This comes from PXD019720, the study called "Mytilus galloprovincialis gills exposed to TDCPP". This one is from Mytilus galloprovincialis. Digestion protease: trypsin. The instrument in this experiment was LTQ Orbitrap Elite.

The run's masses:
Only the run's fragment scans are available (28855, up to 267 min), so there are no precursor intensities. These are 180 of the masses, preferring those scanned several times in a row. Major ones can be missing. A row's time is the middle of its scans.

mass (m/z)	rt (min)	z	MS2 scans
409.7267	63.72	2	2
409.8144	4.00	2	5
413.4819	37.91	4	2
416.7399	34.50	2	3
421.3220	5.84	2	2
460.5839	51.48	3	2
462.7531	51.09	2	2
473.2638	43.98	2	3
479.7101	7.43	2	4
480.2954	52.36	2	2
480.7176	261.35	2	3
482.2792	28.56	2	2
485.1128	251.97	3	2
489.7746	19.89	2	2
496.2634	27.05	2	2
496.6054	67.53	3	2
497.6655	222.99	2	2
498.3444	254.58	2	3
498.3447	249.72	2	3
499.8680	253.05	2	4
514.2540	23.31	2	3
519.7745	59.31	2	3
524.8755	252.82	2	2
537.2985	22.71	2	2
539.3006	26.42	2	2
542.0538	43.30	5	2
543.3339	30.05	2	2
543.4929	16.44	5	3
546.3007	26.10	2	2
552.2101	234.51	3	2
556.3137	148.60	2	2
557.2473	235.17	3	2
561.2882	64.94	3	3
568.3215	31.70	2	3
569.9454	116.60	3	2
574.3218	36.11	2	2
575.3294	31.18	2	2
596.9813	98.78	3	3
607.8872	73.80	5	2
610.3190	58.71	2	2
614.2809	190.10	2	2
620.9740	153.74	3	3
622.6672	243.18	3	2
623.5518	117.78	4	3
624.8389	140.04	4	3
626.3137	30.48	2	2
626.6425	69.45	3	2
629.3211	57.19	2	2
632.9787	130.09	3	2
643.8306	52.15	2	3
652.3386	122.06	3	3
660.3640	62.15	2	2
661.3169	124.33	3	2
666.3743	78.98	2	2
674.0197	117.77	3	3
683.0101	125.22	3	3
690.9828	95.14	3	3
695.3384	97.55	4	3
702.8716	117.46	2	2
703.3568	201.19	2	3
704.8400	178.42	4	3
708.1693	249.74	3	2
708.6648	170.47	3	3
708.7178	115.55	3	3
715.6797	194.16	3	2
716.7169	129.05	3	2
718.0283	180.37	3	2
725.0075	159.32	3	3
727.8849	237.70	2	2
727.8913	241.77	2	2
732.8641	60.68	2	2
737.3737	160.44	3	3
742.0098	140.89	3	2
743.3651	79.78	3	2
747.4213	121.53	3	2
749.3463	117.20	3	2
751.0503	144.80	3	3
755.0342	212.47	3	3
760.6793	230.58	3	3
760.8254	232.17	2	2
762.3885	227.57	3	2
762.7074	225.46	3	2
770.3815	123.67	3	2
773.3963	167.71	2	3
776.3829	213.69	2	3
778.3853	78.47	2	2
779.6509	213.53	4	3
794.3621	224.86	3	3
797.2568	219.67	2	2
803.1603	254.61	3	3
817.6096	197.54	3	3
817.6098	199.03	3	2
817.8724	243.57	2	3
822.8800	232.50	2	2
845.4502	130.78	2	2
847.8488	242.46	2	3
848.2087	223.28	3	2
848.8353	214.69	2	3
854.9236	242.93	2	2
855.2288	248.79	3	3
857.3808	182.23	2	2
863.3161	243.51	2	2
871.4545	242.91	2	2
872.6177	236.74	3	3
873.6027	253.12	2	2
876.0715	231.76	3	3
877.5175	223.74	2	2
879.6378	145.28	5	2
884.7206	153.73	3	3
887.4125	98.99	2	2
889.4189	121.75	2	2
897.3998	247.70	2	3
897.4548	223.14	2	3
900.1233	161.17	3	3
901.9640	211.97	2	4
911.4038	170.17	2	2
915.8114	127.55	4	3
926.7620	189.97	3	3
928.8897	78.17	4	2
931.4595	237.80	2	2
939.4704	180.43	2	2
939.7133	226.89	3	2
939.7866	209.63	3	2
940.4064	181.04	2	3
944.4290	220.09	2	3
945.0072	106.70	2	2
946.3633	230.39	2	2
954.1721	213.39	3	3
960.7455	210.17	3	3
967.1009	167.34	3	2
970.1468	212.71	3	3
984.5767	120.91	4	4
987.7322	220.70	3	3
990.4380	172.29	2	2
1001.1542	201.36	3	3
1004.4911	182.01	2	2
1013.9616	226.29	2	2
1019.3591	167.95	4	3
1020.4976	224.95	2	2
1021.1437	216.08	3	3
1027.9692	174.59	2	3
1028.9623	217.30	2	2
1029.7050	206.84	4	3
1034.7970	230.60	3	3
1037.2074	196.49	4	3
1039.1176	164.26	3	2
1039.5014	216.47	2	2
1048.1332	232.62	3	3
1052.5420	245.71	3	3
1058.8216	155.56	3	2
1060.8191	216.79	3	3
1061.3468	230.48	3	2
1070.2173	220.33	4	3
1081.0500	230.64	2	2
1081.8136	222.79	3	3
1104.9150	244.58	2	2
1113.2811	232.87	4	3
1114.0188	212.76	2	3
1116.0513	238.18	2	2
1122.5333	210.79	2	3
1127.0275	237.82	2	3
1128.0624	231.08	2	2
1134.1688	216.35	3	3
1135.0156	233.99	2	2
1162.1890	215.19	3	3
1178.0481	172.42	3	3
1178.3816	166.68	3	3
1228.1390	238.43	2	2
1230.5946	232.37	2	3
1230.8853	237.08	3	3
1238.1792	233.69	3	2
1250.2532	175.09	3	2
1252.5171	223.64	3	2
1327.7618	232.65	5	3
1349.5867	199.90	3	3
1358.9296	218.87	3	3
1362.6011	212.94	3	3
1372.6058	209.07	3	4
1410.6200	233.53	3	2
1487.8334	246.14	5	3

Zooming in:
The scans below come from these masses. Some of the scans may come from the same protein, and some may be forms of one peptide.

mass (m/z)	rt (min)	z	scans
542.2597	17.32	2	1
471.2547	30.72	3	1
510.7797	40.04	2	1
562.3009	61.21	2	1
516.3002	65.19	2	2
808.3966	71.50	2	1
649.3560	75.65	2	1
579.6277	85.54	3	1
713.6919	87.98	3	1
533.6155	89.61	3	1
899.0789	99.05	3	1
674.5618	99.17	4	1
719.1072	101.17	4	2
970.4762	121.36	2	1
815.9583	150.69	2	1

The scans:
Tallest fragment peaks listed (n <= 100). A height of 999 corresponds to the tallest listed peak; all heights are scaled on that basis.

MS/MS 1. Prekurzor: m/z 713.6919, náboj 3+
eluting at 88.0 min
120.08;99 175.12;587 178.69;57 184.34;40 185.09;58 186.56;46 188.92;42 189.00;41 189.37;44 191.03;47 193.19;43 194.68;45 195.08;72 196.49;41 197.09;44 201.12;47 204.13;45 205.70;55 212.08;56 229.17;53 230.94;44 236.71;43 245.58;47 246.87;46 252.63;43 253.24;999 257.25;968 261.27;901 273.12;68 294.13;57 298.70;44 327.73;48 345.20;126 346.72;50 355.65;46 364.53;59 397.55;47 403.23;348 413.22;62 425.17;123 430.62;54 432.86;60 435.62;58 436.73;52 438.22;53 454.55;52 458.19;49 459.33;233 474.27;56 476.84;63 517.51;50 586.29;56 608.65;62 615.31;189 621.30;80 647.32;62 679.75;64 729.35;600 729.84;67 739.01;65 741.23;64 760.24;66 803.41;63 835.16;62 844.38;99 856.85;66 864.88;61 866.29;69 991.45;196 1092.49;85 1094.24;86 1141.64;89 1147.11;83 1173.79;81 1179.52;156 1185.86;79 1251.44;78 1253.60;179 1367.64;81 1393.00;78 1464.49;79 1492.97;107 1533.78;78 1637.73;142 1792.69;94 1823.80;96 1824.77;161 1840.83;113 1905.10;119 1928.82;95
Explained peaks:
729.35  y6+
175.12  y1+
403.23  y3+
991.45  y8+
615.31  y5+
1179.52  y10+
345.20  b1+
120.08  imm F
844.38  y7+
1092.49  y9+
273.12  y2-NH3+
Proposed peptide: (tmt)-DK(tmt)EESTFDNPDIDR - almost certain, 99%
Source protein: Prominin 1 (MGAL_10B018704, A0A8B6E6V6)

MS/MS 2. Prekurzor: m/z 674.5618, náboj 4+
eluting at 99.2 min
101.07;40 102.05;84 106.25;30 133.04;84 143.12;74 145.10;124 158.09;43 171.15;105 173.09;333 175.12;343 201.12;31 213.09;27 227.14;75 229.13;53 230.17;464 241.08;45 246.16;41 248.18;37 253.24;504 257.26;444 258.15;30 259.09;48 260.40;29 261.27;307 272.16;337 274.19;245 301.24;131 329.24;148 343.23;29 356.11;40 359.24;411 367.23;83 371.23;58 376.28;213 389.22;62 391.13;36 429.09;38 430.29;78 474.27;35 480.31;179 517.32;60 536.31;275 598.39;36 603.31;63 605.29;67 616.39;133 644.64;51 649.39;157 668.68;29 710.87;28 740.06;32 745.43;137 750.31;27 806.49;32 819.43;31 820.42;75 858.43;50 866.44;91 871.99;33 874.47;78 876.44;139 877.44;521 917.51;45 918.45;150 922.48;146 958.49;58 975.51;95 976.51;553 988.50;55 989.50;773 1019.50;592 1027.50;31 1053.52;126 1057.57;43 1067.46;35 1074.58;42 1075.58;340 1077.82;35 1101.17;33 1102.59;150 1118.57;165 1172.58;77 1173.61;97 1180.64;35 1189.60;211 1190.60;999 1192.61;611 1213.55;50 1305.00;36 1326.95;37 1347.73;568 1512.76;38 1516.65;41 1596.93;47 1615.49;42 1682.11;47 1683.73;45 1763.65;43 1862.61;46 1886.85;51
Explained peaks:
230.17  cleaved tag
536.31  y2+
376.28  y1+
480.31  b2+
649.39  y3+
922.48  b6+
1053.52  b7+
866.44  y5+
133.04  imm C(cam)
102.05  imm E
367.23  b1+
1213.55  b8+
1683.73  b12-H2O+
101.07  imm Q
Proposed peptide: (tmt)-HLPESEMC(cam)TEEEQGC(cam)IC(cam)K(tmt) - highly likely, 90%
Source protein: Uncharacterized protein (MGAL_10B030373, A0A8B6DR16)

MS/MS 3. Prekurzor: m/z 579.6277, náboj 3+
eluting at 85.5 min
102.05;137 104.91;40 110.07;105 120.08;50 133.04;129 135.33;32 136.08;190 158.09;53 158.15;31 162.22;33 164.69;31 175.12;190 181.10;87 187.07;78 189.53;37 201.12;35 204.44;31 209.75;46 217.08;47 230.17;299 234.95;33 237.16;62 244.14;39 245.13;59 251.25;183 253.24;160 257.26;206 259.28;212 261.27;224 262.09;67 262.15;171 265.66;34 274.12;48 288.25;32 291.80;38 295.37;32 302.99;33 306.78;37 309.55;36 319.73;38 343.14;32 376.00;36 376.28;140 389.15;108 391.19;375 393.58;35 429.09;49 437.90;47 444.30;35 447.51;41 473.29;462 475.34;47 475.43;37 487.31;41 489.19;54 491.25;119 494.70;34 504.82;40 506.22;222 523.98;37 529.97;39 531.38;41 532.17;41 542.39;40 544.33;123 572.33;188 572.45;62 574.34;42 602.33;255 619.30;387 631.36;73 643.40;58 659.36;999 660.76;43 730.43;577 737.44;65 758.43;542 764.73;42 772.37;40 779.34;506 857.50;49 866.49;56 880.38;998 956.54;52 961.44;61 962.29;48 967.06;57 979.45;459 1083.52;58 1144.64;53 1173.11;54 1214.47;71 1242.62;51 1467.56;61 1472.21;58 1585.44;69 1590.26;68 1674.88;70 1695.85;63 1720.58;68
Explained peaks:
659.36  b4+
880.38  y7+
730.43  a5+
758.43  b5+
779.34  y6+
473.29  b2+
979.45  y8+
619.30  y5+
391.19  y3+
230.17  cleaved tag
602.33  b3+
506.22  y4+
175.12  y1+
262.15  y2+
102.05  imm E
133.04  imm C(cam)
544.33  int K(tmt)EG
389.15  int C(cam)LD
187.07  int EG
631.36  a4+
262.09  int TC(cam)
961.44  y8-H2O+
245.13  y2-NH3+
643.40  int K(tmt)EGV
489.19  y4-NH3+
158.09  y1-NH3+
857.50  b6+
274.12  int C(cam)L
217.08  int ES
574.34  a3+
487.31  int K(tmt)E
244.14  y2-H2O+
201.12  int VT
Proposed peptide: DK(tmt)EGVVTC(cam)LDESR - almost certain, 99%
Source protein: E1 ubiquitin-activating enzyme (MGAL_10B049942, A0A8B6GA17)

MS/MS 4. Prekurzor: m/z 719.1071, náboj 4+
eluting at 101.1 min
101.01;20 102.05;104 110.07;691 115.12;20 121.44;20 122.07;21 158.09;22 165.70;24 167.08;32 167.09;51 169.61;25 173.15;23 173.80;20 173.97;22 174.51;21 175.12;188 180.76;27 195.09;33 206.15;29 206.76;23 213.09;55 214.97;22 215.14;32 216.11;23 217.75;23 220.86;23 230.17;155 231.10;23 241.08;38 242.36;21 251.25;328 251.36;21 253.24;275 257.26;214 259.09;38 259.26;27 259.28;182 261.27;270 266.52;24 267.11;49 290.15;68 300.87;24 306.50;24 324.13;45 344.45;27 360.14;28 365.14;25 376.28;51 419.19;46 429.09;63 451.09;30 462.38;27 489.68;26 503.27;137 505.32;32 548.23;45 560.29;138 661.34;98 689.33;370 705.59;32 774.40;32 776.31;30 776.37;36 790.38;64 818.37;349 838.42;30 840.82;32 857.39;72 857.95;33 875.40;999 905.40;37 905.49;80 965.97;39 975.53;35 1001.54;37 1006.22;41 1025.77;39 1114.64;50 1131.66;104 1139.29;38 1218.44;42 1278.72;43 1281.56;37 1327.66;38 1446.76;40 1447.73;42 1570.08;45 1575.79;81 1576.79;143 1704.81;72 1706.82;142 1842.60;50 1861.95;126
Explained peaks:
875.40  b7+
110.07  imm H
689.33  b5+
818.37  b6+
175.12  y1+
230.17  cleaved tag
560.29  b4+
503.27  b3+
1861.95  y13+
102.05  imm E
1131.66  y7+
661.34  a5+
905.49  y5+
857.39  b7-H2O+
290.15  y2+
790.38  a6+
213.09  int ET-H2O
167.09  int GH-CO
1114.64  y7-NH3+
267.11  int HE
419.19  y3+
324.13  int EGH
548.23  y4+
259.09  int EE
241.08  int EE-H2O
195.09  int GH
857.95  y12-H2O++
215.14  int TI
360.14  int EET
231.10  int ET
158.09  y1-NH3+
Proposed peptide: (tmt)-SADGEEGHEEEETILIK(tmt)EEDR - almost certain, 99%
Source protein: Radial spoke head protein 9 homolog (MGAL_10B012726, A0A8B6GLW0)

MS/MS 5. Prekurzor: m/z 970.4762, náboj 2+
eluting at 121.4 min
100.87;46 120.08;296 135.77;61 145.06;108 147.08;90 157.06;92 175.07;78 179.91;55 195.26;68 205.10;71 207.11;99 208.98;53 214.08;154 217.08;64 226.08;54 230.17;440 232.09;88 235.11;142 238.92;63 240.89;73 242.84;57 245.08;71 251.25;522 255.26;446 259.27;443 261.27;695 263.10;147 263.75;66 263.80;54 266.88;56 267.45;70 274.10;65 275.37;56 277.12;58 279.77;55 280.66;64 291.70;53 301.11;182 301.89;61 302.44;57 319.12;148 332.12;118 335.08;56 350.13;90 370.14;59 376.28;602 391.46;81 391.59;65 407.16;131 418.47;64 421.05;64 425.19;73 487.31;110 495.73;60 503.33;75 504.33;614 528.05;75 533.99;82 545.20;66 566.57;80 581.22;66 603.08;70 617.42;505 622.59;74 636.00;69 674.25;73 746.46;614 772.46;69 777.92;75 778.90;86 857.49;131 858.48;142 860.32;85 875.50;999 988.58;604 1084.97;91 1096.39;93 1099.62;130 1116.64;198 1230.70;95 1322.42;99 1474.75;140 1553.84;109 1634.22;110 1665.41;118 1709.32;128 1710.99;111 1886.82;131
Explained peaks:
875.50  y5+
504.33  y2+
746.46  y4+
988.58  y6+
376.28  y1+
617.42  y3+
230.17  cleaved tag
120.08  imm F
1116.64  y7+
301.11  b4-H2O+
214.08  b3-H2O+
319.12  b4+
263.10  int FD
235.11  int SF
858.48  y5-NH3+
1474.75  y10+
857.49  y5-H2O+
407.16  int GSFD
1099.62  y7-NH3+
332.12  int SFD-H2O
487.31  y2-NH3+
145.06  int SG
207.11  int SF-CO
1230.70  y8+
157.06  b2-H2O+
147.08  a2+
350.13  int SFD
232.09  b3+
175.07  b2+
245.08  int DE
581.22  b6+
217.08  int DE-CO
Proposed peptide: SSGSFDENQLEELQK(tmt) - almost certain, 99%
Source protein: E1 ubiquitin-activating enzyme (MGAL_10B049942, A0A8B6GA17)

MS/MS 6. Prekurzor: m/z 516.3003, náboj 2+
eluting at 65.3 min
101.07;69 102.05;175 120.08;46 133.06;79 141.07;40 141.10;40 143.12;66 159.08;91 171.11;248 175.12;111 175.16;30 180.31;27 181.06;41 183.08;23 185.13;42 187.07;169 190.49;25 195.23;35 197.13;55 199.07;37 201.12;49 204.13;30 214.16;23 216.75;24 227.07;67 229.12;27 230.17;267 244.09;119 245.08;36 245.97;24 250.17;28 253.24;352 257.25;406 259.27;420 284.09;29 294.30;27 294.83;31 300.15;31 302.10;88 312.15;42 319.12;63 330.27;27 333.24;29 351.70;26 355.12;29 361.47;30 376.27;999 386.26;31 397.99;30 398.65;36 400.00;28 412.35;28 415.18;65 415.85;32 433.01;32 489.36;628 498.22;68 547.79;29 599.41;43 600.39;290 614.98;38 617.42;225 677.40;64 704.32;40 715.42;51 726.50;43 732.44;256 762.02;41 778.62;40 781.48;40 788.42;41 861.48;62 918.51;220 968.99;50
Explained peaks:
376.27  y1+
489.36  y2+
600.39  y3-NH3+
230.17  cleaved tag
732.44  y4+
171.11  b2+
617.42  y3+
918.51  y6+
102.05  imm E
187.07  int GE
244.09  int DQ
159.08  int GE-CO
302.10  int GED
101.07  imm Q
227.07  int ED-H2O
143.12  a2+
415.18  b4+
861.48  y5+
715.42  y4-NH3+
245.08  int ED
300.15  b3+
284.09  int GED-H2O
Proposed peptide: LGEDQLK(tmt) - almost certain, 99%
Source protein: Programmed cell death protein 5 (MGAL_10B083068, A0A8B6E3F1)

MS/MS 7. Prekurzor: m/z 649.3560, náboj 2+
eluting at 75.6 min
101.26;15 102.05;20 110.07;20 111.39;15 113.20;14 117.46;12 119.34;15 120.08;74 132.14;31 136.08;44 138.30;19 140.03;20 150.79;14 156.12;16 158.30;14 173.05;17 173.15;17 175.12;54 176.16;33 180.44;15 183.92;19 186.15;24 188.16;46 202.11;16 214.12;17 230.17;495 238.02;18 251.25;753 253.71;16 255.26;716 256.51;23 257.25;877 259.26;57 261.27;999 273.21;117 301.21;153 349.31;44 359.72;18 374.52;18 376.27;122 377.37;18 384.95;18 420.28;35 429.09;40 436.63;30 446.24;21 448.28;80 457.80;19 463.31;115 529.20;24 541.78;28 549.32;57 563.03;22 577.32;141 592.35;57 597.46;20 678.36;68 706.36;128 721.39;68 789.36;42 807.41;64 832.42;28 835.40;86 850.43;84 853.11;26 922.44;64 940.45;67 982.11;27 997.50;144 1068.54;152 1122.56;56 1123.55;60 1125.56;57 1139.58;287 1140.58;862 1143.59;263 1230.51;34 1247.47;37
Explained peaks:
230.17  cleaved tag
301.21  b1+
997.50  y6+
577.32  b3+
706.36  b4+
376.27  y1+
273.21  a1+
463.31  y2+
835.40  b5+
850.43  y5+
448.28  b2+
120.08  imm F
678.36  a4+
721.39  y4+
807.41  a5+
922.44  b6+
549.32  a3+
592.35  y3+
420.28  a2+
832.42  y5-H2O+
102.05  imm E
Proposed peptide: (tmt)-AFEEESK(tmt) - almost certain, 99%
Source protein: Chitinase (MGAL_10B004200, A0A8B6C317)

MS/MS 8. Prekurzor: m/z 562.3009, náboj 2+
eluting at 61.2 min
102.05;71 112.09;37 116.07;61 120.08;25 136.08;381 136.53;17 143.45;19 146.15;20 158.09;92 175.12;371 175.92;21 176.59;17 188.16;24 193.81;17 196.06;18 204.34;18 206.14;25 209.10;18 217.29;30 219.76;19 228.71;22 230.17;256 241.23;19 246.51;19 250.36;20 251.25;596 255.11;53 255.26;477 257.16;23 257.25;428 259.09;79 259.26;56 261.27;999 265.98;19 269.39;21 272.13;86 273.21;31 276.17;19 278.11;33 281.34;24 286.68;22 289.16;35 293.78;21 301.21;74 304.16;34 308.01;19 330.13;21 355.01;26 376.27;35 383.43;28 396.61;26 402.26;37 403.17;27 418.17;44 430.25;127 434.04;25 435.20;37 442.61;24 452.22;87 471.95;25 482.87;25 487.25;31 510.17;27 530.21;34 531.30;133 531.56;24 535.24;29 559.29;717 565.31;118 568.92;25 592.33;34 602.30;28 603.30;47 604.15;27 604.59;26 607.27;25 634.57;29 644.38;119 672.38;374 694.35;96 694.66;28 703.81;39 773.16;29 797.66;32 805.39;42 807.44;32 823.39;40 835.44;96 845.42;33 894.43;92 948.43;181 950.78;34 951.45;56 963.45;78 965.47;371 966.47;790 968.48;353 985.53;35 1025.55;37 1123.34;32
Explained peaks:
559.29  b3+
136.08  imm Y
672.38  b4+
175.12  y1+
230.17  cleaved tag
531.30  a3+
430.25  b2+
644.38  a4+
565.31  y4+
835.44  b5+
694.35  y5+
158.09  y1-NH3+
452.22  y3+
272.13  y2-NH3+
301.21  b1+
102.05  imm E
805.39  y6-H2O+
823.39  y6+
435.20  y3-NH3+
112.09  imm R-NH3
402.26  a2+
289.16  y2+
273.21  a1+
535.24  int EEIY
Proposed peptide: (tmt)-AEEIYNR - almost certain, 99%
Source protein: Uncharacterized protein (MGAL_10B029697, A0A8B6GZK4)

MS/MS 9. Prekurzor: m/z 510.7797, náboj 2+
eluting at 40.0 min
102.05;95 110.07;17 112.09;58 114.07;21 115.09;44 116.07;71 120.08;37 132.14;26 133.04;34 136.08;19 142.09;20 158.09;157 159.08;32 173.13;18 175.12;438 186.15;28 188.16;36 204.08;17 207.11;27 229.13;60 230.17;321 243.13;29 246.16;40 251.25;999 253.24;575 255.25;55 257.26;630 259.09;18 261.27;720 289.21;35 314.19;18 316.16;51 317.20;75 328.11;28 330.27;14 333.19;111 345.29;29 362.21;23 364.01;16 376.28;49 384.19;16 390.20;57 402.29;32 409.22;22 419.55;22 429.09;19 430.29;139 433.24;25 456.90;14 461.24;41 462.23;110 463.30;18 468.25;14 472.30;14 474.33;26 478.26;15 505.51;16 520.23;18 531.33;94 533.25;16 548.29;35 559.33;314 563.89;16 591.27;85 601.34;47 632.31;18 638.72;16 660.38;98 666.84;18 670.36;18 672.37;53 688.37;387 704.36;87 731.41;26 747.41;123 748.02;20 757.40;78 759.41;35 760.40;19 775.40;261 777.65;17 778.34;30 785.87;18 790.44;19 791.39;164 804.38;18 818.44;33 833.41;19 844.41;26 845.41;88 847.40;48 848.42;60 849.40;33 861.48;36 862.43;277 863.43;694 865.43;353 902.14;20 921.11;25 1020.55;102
Explained peaks:
175.12  y1+
688.37  b4+
230.17  cleaved tag
559.33  b3+
775.40  b5+
158.09  y1-NH3+
430.29  b2+
747.41  a5+
333.19  y3+
462.23  y4+
1020.55  prec+
660.38  a4+
102.05  imm E
531.33  a3+
704.36  y6+
591.27  y5+
757.40  b5-H2O+
317.20  b1+
229.13  y2-NH3+
112.09  imm R-NH3
316.16  y3-NH3+
246.16  y2+
289.21  a1+
402.29  a2+
670.36  b4-H2O+
Proposed peptide: (tmt)-SLEESAR - almost certain, 99%
Source protein: Ran-binding protein 3 (MGAL_10B011281, A0A8B6GXA0)

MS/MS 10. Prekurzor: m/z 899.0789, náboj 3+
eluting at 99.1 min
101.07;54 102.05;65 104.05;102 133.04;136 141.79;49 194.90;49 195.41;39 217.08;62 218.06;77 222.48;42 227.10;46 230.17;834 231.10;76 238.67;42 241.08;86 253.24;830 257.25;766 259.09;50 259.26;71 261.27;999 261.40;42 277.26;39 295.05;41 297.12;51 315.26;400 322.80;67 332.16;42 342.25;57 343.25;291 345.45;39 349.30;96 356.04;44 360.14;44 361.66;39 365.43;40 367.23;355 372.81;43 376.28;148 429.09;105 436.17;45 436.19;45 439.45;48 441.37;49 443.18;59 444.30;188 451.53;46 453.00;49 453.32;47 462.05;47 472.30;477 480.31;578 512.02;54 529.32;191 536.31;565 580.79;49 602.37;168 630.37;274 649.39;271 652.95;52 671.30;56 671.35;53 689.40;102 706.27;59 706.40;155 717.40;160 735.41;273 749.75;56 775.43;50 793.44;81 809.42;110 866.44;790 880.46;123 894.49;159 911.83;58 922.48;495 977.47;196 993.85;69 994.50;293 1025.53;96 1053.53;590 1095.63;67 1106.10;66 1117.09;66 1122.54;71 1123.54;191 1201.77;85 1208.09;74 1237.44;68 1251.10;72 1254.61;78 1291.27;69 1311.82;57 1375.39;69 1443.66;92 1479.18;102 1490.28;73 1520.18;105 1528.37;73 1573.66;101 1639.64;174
The same neutral mass as scan 2, in a different charge state and at about the same time. The peaks in common include scan 2's b1+, b2+, b6+, b7+, y1+, y2+, y3+ and y5+.
Explained peaks:
230.17  cleaved tag
866.44  y5+
1053.53  b7+
480.31  b2+
536.31  y2+
922.48  b6+
367.23  b1+
994.50  y6+
649.39  y3+
977.47  y6-NH3+
1123.54  y7+
894.49  a6+
706.40  b4+
376.28  y1+
133.04  imm C(cam)
809.42  y4+
104.05  imm M
1025.53  a7+
1443.66  b10+
793.44  b5+
102.05  imm E
443.18  int PESE
101.07  imm Q
775.43  b5-H2O+
360.14  int TEE
Proposed peptide: (tmt)-HLPESEMC(cam)TEEEQGC(cam)IC(cam)K(tmt) - almost certain, 99%
Source protein: Uncharacterized protein (MGAL_10B030373, A0A8B6DR16)

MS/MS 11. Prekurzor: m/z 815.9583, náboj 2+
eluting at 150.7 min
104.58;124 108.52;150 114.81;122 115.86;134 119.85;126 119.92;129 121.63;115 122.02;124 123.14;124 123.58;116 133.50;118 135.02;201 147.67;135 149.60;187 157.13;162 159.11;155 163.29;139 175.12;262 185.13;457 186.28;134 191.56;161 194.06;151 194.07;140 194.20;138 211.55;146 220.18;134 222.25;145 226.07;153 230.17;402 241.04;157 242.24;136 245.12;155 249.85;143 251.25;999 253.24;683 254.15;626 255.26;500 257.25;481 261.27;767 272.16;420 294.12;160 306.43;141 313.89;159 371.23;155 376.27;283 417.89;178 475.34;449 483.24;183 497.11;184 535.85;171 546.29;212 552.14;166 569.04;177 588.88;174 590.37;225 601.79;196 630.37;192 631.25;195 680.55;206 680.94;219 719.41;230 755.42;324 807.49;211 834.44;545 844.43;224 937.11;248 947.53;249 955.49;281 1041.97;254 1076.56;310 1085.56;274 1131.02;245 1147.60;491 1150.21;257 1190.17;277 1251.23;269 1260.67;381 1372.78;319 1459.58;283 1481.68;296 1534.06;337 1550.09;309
Explained peaks:
254.15  b3-H2O+
834.44  y5+
1147.60  y8+
185.13  b2+
475.34  y2+
272.16  b3+
230.17  cleaved tag
1076.56  y7+
376.27  y1+
947.53  y6+
719.41  y4+
590.37  y3+
157.13  a2+
371.23  b4+
Proposed peptide: LASVIAEIDEDVK(tmt) - almost certain, 99%
Source protein: Radial spoke head protein 9 homolog (MGAL_10B012726, A0A8B6GLW0)

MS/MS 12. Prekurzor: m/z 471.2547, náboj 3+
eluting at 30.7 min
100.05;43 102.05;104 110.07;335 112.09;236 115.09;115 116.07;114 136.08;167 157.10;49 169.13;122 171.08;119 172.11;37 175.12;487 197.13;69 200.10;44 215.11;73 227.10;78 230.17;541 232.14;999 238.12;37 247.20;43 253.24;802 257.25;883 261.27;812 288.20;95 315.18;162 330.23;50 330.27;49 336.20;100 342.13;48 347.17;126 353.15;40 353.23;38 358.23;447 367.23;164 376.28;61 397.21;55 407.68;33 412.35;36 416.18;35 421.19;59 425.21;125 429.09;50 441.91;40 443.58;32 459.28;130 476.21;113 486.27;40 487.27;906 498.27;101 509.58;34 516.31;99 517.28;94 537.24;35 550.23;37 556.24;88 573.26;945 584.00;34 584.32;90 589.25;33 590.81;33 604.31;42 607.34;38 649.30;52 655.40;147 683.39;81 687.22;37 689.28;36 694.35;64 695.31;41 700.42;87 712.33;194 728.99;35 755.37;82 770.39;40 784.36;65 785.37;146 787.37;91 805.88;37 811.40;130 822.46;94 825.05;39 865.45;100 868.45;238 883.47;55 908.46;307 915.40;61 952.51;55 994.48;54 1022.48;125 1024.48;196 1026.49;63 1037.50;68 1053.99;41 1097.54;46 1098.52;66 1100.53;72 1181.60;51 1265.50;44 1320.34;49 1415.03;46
Explained peaks:
232.14  y2+
573.26  y5+
487.27  b2+
230.17  cleaved tag
175.12  y1+
358.23  b1+
908.46  y8-NH3+
112.09  imm R-NH3
712.33  y6-NH3+
655.40  a4+
811.40  y7-NH3+
459.28  a2+
347.17  y3+
476.21  y4+
102.05  imm E
822.46  b5-NH3+
584.32  b3+
556.24  y5-NH3+
683.39  b4+
215.11  y2-NH3+
1037.50  y9-NH3+
694.35  int PVRPED
330.23  a1+
342.13  int PED
353.23  int PVR
590.81  b8++
Proposed peptide: (tmt)-QEPVRPEDGR - almost certain, 99%
Source protein: Ras homolog gene family, member A (MGAL_10B023051, A0A8B6BV11)

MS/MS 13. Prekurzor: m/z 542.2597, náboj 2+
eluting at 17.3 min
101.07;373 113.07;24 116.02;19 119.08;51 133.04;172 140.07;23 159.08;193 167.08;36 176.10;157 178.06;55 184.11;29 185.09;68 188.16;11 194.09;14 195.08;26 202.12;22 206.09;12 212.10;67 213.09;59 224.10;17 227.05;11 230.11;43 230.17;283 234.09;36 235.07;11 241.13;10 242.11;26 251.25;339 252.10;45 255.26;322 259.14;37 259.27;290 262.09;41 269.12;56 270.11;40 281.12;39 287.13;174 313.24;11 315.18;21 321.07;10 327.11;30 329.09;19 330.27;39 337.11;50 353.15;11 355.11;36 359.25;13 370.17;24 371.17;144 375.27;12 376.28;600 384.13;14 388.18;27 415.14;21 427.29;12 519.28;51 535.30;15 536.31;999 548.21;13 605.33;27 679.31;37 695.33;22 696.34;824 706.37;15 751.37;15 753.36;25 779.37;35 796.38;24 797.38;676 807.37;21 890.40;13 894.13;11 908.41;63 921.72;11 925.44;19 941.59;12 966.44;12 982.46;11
Explained peaks:
536.31  y2+
696.34  y3+
797.38  y4+
376.28  y1+
101.07  imm Q
230.17  cleaved tag
159.08  b2+
287.13  b3+
133.04  imm C(cam)
212.10  int QT-H2O
908.41  y5-NH3+
269.12  b3-H2O+
519.28  y2-NH3+
230.11  int QT
262.09  int TC(cam)
270.11  b3-NH3+
259.14  a3+
679.31  y3-NH3+
234.09  int TC(cam)-CO
779.37  y4-H2O+
388.18  b4+
370.17  b4-H2O+
202.12  int QT-CO
925.44  y5+
359.25  y1-NH3+
548.21  b5+
982.46  y6+
321.07  int C(cam)C(cam)
Proposed peptide: TGQTC(cam)C(cam)K(tmt) - almost certain, 99%
Source protein: Granulins domain-containing protein (MGAL_10B073416, A0A8B6EV71)

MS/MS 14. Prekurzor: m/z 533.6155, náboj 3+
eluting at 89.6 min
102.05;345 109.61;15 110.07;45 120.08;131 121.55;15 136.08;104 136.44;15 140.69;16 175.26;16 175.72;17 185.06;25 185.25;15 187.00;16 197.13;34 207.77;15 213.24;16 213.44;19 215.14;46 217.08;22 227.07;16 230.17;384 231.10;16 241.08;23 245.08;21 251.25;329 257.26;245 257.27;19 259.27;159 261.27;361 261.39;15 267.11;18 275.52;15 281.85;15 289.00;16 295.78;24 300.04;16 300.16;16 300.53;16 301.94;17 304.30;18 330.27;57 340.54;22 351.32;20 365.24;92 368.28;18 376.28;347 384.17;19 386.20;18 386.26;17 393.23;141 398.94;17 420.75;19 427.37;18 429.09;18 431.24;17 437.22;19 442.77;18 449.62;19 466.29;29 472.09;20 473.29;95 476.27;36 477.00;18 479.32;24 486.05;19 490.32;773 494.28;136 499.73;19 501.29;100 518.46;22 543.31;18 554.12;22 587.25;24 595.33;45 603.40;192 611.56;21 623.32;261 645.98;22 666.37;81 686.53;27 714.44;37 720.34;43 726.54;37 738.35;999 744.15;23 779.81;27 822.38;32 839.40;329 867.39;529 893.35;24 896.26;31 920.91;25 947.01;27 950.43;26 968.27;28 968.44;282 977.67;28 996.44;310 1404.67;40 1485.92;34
Explained peaks:
738.35  b4+
490.32  y2+
867.39  b5+
230.17  cleaved tag
376.28  y1+
102.05  imm E
839.40  a5+
996.44  b6+
968.44  a6+
623.32  b3+
603.40  y3+
393.23  b1+
494.28  b2+
136.08  imm Y
473.29  y2-NH3+
365.24  a1+
595.33  a3+
720.34  b4-H2O+
714.44  y4-H2O+
476.27  b2-H2O+
466.29  a2+
217.08  int ED-CO
245.08  int ED
431.24  y5++
231.10  int TE
227.07  int ED-H2O
Proposed peptide: (tmt)-YTEDEELNK(tmt) - almost certain, 99%
Source protein: Heat shock protein 90 (hsp90-2, C0Z203)

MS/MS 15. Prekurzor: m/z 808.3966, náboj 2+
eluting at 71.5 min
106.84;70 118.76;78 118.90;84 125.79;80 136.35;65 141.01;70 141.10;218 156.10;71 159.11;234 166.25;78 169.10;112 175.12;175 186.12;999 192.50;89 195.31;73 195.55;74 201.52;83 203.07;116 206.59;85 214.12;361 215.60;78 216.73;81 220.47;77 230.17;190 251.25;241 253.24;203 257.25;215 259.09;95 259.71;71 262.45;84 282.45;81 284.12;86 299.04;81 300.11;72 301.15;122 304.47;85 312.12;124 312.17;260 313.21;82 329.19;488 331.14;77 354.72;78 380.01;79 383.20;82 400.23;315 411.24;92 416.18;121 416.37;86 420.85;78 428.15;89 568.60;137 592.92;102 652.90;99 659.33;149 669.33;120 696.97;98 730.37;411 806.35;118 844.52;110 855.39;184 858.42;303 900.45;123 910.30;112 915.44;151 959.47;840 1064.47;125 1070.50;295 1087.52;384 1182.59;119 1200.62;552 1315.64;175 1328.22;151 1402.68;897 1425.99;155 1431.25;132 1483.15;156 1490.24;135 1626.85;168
Explained peaks:
186.12  a2+
1402.68  y13+
959.47  y9+
1200.62  y11+
329.19  y3+
730.37  y7+
1087.52  y10+
214.12  b2+
400.23  y4+
858.42  y8+
1070.50  y10-NH3+
312.17  y3-NH3+
141.10  int AP-CO
1315.64  y12+
175.12  y1+
659.33  y6+
301.15  b3+
416.18  b4+
1182.59  y11-H2O+
203.07  int SD
169.10  int AP
284.12  b3-NH3+
383.20  y4-NH3+
331.14  int AC(cam)V
Proposed peptide: NVSDLQTQAC(cam)VAPGR - almost certain, 99%
Source protein: Arsenite methyltransferase (MGAL_10B025177, A0A8B6F131)

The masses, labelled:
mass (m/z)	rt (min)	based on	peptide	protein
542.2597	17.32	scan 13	TGQTC(cam)C(cam)K(tmt)	Granulins domain-containing protein (A0A8B6EV71)
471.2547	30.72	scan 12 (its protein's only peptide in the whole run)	(tmt)-QEPVRPEDGR	Ras homolog gene family, member A (A0A8B6BV11) (rests on one peptide)
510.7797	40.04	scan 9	(tmt)-SLEESAR	Ran-binding protein 3 (A0A8B6GXA0)
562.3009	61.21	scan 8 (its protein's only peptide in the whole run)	(tmt)-AEEIYNR	Uncharacterized protein (A0A8B6GZK4) (rests on one peptide)
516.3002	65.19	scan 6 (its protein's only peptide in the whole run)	LGEDQLK(tmt)	Programmed cell death protein 5 (A0A8B6E3F1) (rests on one peptide)
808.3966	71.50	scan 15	NVSDLQTQAC(cam)VAPGR	Arsenite methyltransferase (A0A8B6F131)
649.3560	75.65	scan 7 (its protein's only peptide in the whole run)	(tmt)-AFEEESK(tmt)	Chitinase (A0A8B6C317) (rests on one peptide)
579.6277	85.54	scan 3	DK(tmt)EGVVTC(cam)LDESR	E1 ubiquitin-activating enzyme (A0A8B6GA17)
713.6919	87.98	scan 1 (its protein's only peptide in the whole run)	(tmt)-DK(tmt)EESTFDNPDIDR	Prominin 1 (A0A8B6E6V6) (rests on one peptide)
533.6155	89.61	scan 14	(tmt)-YTEDEELNK(tmt)	hsp90-2
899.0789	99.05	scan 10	(tmt)-HLPESEMC(cam)TEEEQGC(cam)IC(cam)K(tmt)	Uncharacterized protein (A0A8B6DR16)
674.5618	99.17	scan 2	(tmt)-HLPESEMC(cam)TEEEQGC(cam)IC(cam)K(tmt)	Uncharacterized protein (A0A8B6DR16)
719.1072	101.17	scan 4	(tmt)-SADGEEGHEEEETILIK(tmt)EEDR	Radial spoke head protein 9 homolog (A0A8B6GLW0)
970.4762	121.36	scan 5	SSGSFDENQLEELQK(tmt)	E1 ubiquitin-activating enzyme (A0A8B6GA17)
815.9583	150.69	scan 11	LASVIAEIDEDVK(tmt)	Radial spoke head protein 9 homolog (A0A8B6GLW0)

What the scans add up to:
- Scans 3 and 5: 2 peptides of E1 ubiquitin-activating enzyme (MGAL_10B049942, A0A8B6GA17). These scans cover residues 217-229 and 808-822 of its 1045 residues.
- Scans 4 and 11: 2 peptides of Radial spoke head protein 9 homolog (MGAL_10B012726, A0A8B6GLW0). These scans cover residues 161-194 of its 318 residues.